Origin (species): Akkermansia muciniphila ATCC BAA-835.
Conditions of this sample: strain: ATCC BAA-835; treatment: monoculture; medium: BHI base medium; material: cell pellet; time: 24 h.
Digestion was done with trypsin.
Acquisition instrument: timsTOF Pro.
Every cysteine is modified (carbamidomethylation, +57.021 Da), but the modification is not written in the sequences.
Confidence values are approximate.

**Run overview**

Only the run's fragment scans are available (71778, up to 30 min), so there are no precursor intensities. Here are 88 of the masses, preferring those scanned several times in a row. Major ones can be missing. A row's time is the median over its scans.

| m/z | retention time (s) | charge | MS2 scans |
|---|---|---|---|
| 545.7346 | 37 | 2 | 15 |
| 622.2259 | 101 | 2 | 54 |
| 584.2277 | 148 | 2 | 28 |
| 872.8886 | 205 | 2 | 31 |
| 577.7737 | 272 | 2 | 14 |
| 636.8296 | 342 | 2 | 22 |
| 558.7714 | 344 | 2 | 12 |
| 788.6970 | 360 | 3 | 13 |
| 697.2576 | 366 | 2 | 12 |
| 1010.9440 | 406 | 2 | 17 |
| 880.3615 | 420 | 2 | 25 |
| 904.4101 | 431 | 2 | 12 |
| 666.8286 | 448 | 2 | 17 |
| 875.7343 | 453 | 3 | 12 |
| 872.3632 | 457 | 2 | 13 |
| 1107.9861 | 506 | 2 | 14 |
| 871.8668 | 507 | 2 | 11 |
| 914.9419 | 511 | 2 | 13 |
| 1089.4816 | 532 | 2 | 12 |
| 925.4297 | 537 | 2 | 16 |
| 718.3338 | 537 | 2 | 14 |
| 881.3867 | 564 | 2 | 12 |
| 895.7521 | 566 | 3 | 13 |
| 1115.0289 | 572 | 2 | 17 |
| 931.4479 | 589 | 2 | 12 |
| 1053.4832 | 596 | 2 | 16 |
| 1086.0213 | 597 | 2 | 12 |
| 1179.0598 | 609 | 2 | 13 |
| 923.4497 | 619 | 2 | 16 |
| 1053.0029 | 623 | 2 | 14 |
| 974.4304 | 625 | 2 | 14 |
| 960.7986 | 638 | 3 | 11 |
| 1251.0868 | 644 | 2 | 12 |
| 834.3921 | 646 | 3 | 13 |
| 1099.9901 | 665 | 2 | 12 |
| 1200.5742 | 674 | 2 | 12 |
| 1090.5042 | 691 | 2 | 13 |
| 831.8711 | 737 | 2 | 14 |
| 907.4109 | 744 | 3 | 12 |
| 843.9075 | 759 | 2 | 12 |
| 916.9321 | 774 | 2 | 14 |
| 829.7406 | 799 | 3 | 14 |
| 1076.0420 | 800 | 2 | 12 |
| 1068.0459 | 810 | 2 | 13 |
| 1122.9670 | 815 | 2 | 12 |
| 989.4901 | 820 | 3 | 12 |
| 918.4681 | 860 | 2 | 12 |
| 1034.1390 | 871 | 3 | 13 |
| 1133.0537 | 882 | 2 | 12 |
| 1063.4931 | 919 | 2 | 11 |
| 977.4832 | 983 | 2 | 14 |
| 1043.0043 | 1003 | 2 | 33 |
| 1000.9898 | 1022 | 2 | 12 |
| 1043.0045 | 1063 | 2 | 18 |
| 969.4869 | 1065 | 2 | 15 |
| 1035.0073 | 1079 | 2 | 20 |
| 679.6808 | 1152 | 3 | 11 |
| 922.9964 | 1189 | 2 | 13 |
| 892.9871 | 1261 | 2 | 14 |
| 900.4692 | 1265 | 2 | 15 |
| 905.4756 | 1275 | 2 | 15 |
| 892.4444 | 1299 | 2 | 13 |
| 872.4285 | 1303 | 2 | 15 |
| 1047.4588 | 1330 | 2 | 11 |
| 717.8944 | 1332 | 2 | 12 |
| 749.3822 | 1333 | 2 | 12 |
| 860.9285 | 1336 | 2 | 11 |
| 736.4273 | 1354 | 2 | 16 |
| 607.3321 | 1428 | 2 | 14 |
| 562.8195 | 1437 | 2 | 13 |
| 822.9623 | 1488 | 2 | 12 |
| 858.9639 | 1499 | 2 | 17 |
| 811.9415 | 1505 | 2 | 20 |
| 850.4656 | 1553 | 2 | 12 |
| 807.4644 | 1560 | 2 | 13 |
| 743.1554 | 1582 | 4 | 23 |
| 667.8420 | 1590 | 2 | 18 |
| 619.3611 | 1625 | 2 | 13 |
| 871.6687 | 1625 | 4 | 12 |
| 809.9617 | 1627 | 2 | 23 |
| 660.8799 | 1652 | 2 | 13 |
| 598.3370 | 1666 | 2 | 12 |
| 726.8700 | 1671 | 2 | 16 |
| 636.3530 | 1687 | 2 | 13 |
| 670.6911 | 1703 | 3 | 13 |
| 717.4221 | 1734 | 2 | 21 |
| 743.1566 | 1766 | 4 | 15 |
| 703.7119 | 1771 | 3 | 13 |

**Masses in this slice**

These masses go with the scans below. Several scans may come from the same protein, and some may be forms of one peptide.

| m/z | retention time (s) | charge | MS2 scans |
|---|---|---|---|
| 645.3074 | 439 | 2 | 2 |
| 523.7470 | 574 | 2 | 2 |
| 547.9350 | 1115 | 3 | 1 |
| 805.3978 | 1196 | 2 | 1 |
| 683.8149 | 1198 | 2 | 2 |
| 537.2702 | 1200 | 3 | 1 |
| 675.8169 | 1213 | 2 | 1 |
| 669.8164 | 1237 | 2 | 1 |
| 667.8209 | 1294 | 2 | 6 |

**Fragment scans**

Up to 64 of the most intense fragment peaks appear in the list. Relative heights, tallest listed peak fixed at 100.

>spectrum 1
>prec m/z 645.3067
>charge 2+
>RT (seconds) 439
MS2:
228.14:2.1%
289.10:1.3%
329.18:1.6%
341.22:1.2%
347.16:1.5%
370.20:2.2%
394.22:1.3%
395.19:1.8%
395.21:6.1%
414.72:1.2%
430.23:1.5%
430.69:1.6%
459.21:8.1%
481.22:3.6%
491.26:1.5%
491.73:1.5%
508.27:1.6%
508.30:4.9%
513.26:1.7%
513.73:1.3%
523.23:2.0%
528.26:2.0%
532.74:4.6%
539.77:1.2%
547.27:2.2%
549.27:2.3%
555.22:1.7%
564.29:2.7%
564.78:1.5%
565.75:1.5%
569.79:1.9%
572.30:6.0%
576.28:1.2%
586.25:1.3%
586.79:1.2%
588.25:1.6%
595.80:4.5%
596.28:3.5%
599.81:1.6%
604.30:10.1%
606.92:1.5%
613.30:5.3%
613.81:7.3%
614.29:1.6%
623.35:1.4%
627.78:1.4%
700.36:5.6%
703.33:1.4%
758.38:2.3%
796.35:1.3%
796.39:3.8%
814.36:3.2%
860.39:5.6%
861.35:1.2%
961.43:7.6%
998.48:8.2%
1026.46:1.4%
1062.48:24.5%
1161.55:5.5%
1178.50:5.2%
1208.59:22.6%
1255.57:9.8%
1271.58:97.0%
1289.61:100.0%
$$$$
Interpreted peaks:
459.21	y3 +HM(ox)R
572.30	y4 +L
700.36	y5 +Q
860.39	y6 +C
430.69	y6²⁺
961.43	y7 +T
481.22	y7²⁺
1062.48	y8 +T
1161.55	y9 +V
228.14	b2 +QV
329.18	b3 +T
430.23	b4 +T
395.21	y3-CH4SO
508.30	y4-CH4SO
796.39	y6-CH4SO
998.48	y8-CH4SO
523.23	y8-NH3²⁺
814.36	b7-NH3
613.30	precursor-CH4SO²⁺
1289.61	precursor
613.81	precursor-CH4SO²⁺ iso1
Putative peptide: QVTTCQLHM(ox)R
Conf.: 0.99
Source protein: 4Fe-4S ferredoxin iron-sulfur binding domain protein (Amuc_0984, B2UQS8)

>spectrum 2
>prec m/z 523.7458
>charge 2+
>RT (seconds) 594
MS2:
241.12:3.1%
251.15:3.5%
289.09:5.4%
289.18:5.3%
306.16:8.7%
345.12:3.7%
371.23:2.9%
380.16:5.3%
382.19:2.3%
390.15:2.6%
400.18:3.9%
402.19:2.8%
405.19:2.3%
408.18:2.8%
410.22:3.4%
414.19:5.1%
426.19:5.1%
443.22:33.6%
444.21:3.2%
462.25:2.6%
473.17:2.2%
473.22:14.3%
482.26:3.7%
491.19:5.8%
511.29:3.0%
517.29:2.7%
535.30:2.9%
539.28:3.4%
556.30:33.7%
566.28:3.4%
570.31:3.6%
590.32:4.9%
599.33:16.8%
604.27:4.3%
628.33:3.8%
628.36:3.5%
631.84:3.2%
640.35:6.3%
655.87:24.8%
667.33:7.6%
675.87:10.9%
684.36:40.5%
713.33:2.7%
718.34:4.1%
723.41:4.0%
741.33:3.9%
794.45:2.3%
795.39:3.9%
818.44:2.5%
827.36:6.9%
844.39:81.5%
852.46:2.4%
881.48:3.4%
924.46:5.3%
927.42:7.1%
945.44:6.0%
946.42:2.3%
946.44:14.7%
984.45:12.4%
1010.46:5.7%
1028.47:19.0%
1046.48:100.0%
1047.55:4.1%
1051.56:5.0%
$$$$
Interpreted peaks:
306.16	y2 +MR
443.22	y3 +H
556.30	y4 +L
684.36	y5 +Q
844.39	y6 +C
945.44	y7 +T
473.22	y7²⁺
491.19	b4
604.27	b5 +L
741.33	b6 +H
426.19	y3-NH3
539.28	y4-NH3
667.33	y5-NH3
827.36	y6-NH3
414.19	y6-NH3²⁺
927.42	y7-H2O
345.12	b3-H2O
1046.48	precursor
251.15	int. LH
289.09	int. CQ
390.15	int. TCQ
Putative peptide: TTCQLHMR
Conf.: 0.99
Source protein: 4Fe-4S ferredoxin iron-sulfur binding domain protein (Amuc_0984, B2UQS8)

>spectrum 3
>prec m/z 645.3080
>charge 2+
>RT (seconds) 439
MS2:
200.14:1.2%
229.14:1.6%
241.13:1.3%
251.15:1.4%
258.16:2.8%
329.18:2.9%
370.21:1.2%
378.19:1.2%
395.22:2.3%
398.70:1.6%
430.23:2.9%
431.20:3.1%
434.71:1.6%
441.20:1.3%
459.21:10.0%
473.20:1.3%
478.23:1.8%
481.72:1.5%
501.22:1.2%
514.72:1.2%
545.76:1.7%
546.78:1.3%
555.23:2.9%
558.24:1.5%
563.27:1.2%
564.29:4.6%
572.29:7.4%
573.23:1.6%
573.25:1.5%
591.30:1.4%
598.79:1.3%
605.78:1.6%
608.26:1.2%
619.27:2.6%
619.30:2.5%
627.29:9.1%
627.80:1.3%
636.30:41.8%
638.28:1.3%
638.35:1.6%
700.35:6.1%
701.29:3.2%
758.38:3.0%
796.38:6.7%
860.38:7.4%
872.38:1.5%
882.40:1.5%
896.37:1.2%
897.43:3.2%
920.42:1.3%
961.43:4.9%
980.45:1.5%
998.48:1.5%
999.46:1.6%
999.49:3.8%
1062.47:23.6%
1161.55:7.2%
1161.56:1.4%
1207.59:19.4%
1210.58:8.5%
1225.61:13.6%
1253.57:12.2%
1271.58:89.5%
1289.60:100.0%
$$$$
Same precursor as scan 1 and at about the same time. Recurring here: scan 1's b4, y3, y4, y5, y6, y7, y8 and y9.
Interpreted peaks:
459.21	y3 +HM(ox)R
572.29	y4 +L
700.35	y5 +Q
860.38	y6 +C
961.43	y7 +T
1062.47	y8 +T
1161.55	y9 +V
329.18	b3 +QVT
430.23	b4 +T
258.16	y2-CH4SO
796.38	y6-CH4SO
897.43	y7-CH4SO
998.48	y8-CH4SO
573.23	b5-NH3
701.29	b6-NH3
200.14	a2
636.30	precursor-H2O²⁺
1289.60	precursor
Putative peptide: QVTTCQLHM(ox)R
Conf.: 0.99
Source protein: 4Fe-4S ferredoxin iron-sulfur binding domain protein (Amuc_0984, B2UQS8)

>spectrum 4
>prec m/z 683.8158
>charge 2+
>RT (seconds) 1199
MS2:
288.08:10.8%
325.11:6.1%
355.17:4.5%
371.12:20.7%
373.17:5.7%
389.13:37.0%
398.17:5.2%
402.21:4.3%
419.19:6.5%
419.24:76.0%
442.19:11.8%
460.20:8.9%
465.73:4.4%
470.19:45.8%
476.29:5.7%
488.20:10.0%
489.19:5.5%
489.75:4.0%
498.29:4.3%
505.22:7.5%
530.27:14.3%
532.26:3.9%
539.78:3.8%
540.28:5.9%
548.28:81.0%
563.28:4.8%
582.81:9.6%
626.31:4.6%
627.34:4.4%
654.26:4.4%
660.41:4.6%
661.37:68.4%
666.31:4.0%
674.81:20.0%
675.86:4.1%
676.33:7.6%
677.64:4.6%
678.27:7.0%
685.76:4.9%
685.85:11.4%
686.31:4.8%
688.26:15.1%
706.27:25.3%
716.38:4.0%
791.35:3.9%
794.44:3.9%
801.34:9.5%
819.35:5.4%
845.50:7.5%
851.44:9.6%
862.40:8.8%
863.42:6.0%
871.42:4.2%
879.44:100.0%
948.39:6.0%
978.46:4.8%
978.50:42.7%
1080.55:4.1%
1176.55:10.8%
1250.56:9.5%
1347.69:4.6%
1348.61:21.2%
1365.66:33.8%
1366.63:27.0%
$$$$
Interpreted peaks:
419.24	y3 +PFR
548.28	y4 +E
661.37	y5 +I
879.44	y6 +W(diox)
978.50	y7 +V
489.75	y7²⁺
540.28	y8²⁺ +T
288.08	b3 +DGD
389.13	b4 +T
488.20	b5 +V
706.27	b6 +W(diox)
819.35	b7 +I
948.39	b8 +E
402.21	y3-NH3
530.27	y4-H2O
371.12	b4-H2O
470.19	b5-H2O
688.26	b6-H2O
801.34	b7-H2O
678.27	a6
674.81	precursor-H2O²⁺
1366.63	precursor
373.17	int. GDTV
419.19	int. TVW(diox)
Putative peptide: DGDTVW(diox)IEPFR
Conf.: 0.90
Source protein: 4Fe-4S ferredoxin iron-sulfur binding domain protein (Amuc_0984, B2UQS8)

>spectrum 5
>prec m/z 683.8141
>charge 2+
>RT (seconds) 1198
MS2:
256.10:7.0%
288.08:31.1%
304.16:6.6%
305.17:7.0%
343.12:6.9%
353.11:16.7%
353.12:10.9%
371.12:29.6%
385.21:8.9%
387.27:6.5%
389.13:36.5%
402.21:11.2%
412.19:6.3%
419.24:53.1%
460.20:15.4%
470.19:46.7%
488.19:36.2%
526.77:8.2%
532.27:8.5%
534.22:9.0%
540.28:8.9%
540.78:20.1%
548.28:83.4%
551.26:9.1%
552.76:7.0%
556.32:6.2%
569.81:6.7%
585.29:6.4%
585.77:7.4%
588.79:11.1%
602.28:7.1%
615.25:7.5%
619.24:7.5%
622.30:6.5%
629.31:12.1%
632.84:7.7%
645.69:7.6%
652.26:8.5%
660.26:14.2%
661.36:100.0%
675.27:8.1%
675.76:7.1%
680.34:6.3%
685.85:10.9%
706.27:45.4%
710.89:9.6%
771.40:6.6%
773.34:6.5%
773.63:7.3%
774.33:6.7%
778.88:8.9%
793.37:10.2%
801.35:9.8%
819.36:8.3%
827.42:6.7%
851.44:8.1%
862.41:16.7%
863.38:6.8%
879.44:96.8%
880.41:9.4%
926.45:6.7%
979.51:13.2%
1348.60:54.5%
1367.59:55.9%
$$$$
The same precursor as scan 4 and at about the same time. Recurring here: scan 4's b5, b6, b7, y3, y4, y5, y6 and y8²⁺.
Interpreted peaks:
419.24	y3 +PFR
548.28	y4 +E
661.36	y5 +I
879.44	y6 +W(diox)
540.28	y8²⁺ +TV
288.08	b3 +DGD
389.13	b4 +T
488.19	b5 +V
706.27	b6 +W(diox)
819.36	b7 +I
402.21	y3-NH3
862.41	y6-NH3
588.79	y9-H2O²⁺
371.12	b4-H2O
470.19	b5-H2O
801.35	b7-H2O
460.20	a5
534.22	int. DTVW(diox)
Putative peptide: DGDTVW(diox)IEPFR
Conf.: 0.90
Source protein: 4Fe-4S ferredoxin iron-sulfur binding domain protein (Amuc_0984, B2UQS8)

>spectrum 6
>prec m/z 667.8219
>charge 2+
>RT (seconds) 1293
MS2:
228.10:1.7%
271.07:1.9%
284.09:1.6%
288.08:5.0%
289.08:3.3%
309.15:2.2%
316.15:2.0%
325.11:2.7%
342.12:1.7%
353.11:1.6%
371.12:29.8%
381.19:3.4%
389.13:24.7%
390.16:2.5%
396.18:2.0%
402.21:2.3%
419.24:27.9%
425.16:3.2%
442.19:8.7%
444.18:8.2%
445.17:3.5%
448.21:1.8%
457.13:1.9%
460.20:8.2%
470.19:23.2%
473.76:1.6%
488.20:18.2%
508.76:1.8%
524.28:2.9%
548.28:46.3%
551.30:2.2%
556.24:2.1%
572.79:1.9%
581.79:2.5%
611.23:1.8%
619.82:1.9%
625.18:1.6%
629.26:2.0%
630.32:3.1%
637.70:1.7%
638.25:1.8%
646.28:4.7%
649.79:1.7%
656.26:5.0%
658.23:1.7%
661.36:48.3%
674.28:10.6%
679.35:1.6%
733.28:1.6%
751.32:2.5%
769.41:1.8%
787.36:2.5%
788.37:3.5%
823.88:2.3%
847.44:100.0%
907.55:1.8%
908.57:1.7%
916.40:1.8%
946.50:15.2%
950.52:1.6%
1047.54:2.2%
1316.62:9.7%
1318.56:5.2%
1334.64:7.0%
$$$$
Against scan 5, this peptide measures about 31.98 Da lighter. The peaks in common include that scan's b3, b4, b5, y3, y4 and y5. Moved by the same mass, divided by the ion's charge: scan 5's b6 to 674.28, b7 to 787.36, y6 to 847.44, y8²⁺ to 524.28.
Interpreted peaks:
419.24	y3 +PFR
548.28	y4 +E
661.36	y5 +I
847.44	y6 +W
946.50	y7 +V
473.76	y7²⁺
1047.54	y8 +T
524.28	y8²⁺
581.79	y9²⁺ +D
288.08	b3 +DGD
389.13	b4 +T
488.20	b5 +V
674.28	b6 +W
787.36	b7 +I
916.40	b8 +E
402.21	y3-NH3
572.79	y9-H2O²⁺
371.12	b4-H2O
470.19	b5-H2O
656.26	b6-H2O
460.20	a5
646.28	a6
316.15	int. DTV
Putative peptide: DGDTVWIEPFR
Conf.: 0.99
Source protein: 4Fe-4S ferredoxin iron-sulfur binding domain protein (Amuc_0984, B2UQS8)

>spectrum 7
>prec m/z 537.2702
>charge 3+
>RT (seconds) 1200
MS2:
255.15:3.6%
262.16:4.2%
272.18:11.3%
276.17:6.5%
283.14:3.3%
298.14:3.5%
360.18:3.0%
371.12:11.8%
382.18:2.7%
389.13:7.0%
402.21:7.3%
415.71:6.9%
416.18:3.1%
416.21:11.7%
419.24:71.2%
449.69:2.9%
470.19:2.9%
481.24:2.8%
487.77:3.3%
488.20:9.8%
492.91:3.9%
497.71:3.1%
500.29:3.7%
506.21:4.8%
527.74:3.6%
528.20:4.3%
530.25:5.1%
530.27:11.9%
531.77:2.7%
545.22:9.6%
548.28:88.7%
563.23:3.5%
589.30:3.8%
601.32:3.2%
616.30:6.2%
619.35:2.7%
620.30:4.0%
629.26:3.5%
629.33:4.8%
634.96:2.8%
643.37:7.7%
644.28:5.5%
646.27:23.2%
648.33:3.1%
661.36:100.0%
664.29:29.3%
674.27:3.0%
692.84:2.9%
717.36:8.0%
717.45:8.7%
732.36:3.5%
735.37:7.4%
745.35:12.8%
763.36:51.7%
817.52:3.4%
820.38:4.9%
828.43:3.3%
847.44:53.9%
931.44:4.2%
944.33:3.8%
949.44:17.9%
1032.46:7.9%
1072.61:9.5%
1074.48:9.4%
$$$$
Relative to scan 6, this peptide measures about 275.16 Da heavier. The peaks in common include scan 6's y3, y4, y5 and y6. Shifted by that mass: that scan's b4 to 664.29 (b6 here), b5 to 763.36 (b7 here), b6 to 949.44 (b8 here).
Interpreted peaks:
419.24	y3 +PFR
548.28	y4 +E
661.36	y5 +I
847.44	y6 +W
276.17	b2 +FK
664.29	b6
763.36	b7 +V
382.18	b7²⁺
949.44	b8 +W
531.77	b9²⁺ +I
402.21	y3-NH3
530.27	y4-H2O
415.71	y6-NH3²⁺
646.27	b6-H2O
745.35	b7-H2O
931.44	b8-H2O
735.37	a7
389.13	int. DGDT
416.18	int. KDGD
500.29	int. TVWI
Putative peptide: FKDGDTVWIEPFR
Conf.: 0.99
Source protein: 4Fe-4S ferredoxin iron-sulfur binding domain protein (Amuc_0984, B2UQS8)

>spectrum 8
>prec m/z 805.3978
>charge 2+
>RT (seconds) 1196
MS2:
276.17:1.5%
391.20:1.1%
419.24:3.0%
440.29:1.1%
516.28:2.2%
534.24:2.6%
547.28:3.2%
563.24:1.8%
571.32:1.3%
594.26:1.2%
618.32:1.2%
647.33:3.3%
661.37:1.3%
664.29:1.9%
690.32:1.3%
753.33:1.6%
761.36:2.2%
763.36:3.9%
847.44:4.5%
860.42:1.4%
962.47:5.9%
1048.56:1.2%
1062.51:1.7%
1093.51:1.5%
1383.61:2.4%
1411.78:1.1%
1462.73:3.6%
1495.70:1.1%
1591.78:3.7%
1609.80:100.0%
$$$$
The same neutral mass as scan 7, at another charge and at about the same time. Shared peaks include that scan's b2, b6, b7, y3, y5 and y6.
Interpreted peaks:
419.24	y3 +PFR
661.37	y5 +IE
847.44	y6 +W
1462.73	y12
276.17	b2 +FK
391.20	b3 +D
563.24	b5 +GD
664.29	b6 +T
763.36	b7 +V
1609.80	precursor
Putative peptide: FKDGDTVWIEPFR
Conf.: 0.90
Source protein: 4Fe-4S ferredoxin iron-sulfur binding domain protein (Amuc_0984, B2UQS8)
Apparently also in the isolation window: YALGAAAMVAQDWNK [z=2] - b7 618.32, y5 690.32, y6 761.36, y7 860.42

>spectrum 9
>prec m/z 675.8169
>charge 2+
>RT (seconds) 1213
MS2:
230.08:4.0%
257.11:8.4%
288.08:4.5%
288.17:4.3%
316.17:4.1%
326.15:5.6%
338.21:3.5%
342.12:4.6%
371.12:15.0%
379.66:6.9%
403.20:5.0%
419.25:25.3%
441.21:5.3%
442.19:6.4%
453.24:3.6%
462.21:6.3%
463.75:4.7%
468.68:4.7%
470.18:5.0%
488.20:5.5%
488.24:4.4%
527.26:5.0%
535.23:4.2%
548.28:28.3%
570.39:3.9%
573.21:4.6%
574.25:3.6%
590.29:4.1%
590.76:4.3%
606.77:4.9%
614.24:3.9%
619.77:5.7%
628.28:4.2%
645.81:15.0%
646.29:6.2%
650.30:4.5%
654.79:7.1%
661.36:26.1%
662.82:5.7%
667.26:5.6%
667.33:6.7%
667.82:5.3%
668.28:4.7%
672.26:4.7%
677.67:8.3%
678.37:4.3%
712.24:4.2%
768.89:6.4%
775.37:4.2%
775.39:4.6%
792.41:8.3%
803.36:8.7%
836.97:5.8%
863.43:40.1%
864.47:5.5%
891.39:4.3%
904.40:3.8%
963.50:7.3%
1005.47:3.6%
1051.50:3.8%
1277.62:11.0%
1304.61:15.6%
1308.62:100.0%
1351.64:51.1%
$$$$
Against scan 6, this peptide measures about 15.99 Da heavier. Shared peaks include scan 6's b3, b5, y3, y4 and y5. Shifted by that mass: that scan's b7 to 803.36, y6 to 863.43.
Interpreted peaks:
419.25	y3 +PFR
548.28	y4 +E
661.36	y5 +I
863.43	y6 +W(ox)
288.08	b3 +DGD
488.20	b5 +TV
803.36	b7 +W(ox)I
371.12	b4-H2O
470.18	b5-H2O
672.26	b6-H2O
403.20	int. TVW(ox)
Putative peptide: DGDTVW(ox)IEPFR
Conf.: 0.90
Source protein: 4Fe-4S ferredoxin iron-sulfur binding domain protein (Amuc_0984, B2UQS8)

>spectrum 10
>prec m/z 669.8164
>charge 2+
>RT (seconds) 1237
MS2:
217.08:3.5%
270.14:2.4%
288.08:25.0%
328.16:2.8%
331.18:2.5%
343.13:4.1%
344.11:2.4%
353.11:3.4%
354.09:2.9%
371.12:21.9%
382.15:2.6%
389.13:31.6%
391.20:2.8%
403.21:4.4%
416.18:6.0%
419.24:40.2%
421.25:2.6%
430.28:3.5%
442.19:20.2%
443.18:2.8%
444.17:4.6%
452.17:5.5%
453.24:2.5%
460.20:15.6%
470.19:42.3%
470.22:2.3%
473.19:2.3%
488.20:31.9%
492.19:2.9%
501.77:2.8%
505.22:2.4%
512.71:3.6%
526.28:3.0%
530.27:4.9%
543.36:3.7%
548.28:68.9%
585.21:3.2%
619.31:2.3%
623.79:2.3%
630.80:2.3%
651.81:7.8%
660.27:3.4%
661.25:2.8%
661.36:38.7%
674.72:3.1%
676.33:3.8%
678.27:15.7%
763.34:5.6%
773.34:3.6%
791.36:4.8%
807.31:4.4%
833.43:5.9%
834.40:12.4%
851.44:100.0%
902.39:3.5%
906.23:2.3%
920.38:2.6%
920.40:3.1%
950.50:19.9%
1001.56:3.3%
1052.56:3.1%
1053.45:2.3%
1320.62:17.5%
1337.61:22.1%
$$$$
Relative to scan 6, the neutral mass is about 3.99 Da heavier. Shared peaks include scan 6's b3, b4, b5, y3, y4 and y5. Shifted by that mass: that scan's b6 to 678.27, b7 to 791.36, b8 to 920.40, y6 to 851.44, y7 to 950.50.
Interpreted peaks:
419.24	y3 +PFR
548.28	y4 +E
661.36	y5 +I
851.44	y6 +W(kyn)
950.50	y7 +V
526.28	y8²⁺ +T
288.08	b3 +DGD
389.13	b4 +T
488.20	b5 +V
678.27	b6 +W(kyn)
791.36	b7 +I
920.40	b8 +E
530.27	y4-H2O
833.43	y6-H2O
834.40	y6-NH3
371.12	b4-H2O
470.19	b5-H2O
773.34	b7-H2O
902.39	b8-H2O
460.20	a5
217.08	int. DT
391.20	int. TVW(kyn)
Putative peptide: DGDTVW(kyn)IEPFR
Conf.: 0.90
Source protein: 4Fe-4S ferredoxin iron-sulfur binding domain protein (Amuc_0984, B2UQS8)

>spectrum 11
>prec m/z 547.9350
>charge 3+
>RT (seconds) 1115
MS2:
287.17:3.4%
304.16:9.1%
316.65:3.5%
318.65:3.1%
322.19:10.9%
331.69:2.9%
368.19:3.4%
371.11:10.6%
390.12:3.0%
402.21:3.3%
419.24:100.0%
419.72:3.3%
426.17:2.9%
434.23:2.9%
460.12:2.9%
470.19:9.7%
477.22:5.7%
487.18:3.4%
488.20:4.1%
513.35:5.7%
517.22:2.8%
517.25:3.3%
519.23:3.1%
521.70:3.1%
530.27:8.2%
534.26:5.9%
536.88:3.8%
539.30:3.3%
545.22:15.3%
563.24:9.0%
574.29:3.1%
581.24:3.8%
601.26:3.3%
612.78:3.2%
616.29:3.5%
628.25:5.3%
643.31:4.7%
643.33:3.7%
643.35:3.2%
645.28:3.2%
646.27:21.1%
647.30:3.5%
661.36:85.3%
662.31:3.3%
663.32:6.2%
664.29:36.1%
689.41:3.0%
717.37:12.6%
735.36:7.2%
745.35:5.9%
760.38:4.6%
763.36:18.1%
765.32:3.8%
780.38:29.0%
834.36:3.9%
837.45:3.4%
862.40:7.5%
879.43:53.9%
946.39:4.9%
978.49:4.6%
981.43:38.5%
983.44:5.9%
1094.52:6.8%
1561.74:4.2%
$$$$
Against scan 7, this peptide measures about 31.99 Da heavier. Recurring here: that scan's b6, b7, y3 and y5. Moved by the same mass: that scan's b8 to 981.43, y6 to 879.43.
Interpreted peaks:
322.19	y2 +FR
419.24	y3 +P
661.36	y5 +IE
879.43	y6 +W(diox)
563.24	b5
664.29	b6 +T
763.36	b7 +V
981.43	b8 +W(diox)
1094.52	b9 +I
402.21	y3-NH3
530.27	y4-H2O
643.35	y5-H2O
862.40	y6-NH3
646.27	b6-H2O
745.35	b7-H2O
735.36	a7
Putative peptide: FKDGDTVW(diox)IEPFR
Conf.: 0.90
Source protein: 4Fe-4S ferredoxin iron-sulfur binding domain protein (Amuc_0984, B2UQS8)

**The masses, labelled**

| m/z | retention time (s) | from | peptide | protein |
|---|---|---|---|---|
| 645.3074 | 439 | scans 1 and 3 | QVTTCQLHM(ox)R | 4Fe-4S ferredoxin iron-sulfur binding domain protein (B2UQS8) |
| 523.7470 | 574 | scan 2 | TTCQLHMR | 4Fe-4S ferredoxin iron-sulfur binding domain protein (B2UQS8) |
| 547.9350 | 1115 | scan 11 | FKDGDTVW(diox)IEPFR | 4Fe-4S ferredoxin iron-sulfur binding domain protein (B2UQS8) |
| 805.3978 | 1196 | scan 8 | FKDGDTVWIEPFR | 4Fe-4S ferredoxin iron-sulfur binding domain protein (B2UQS8) |
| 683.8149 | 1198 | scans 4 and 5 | DGDTVW(diox)IEPFR | 4Fe-4S ferredoxin iron-sulfur binding domain protein (B2UQS8) |
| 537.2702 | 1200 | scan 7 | FKDGDTVWIEPFR | 4Fe-4S ferredoxin iron-sulfur binding domain protein (B2UQS8) |
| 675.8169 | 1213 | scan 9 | DGDTVW(ox)IEPFR | 4Fe-4S ferredoxin iron-sulfur binding domain protein (B2UQS8) |
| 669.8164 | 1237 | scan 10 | DGDTVW(kyn)IEPFR | 4Fe-4S ferredoxin iron-sulfur binding domain protein (B2UQS8) |
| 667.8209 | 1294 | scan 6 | DGDTVWIEPFR | 4Fe-4S ferredoxin iron-sulfur binding domain protein (B2UQS8) |

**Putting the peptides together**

- Scans 1, 2, 3, 4, 5, 6, 7, 8, 9, 10 and 11: 4 peptides of 4Fe-4S ferredoxin iron-sulfur binding domain protein (Amuc_0984, B2UQS8). These scans cover residues 84-93 and 95-107 of its 255 residues.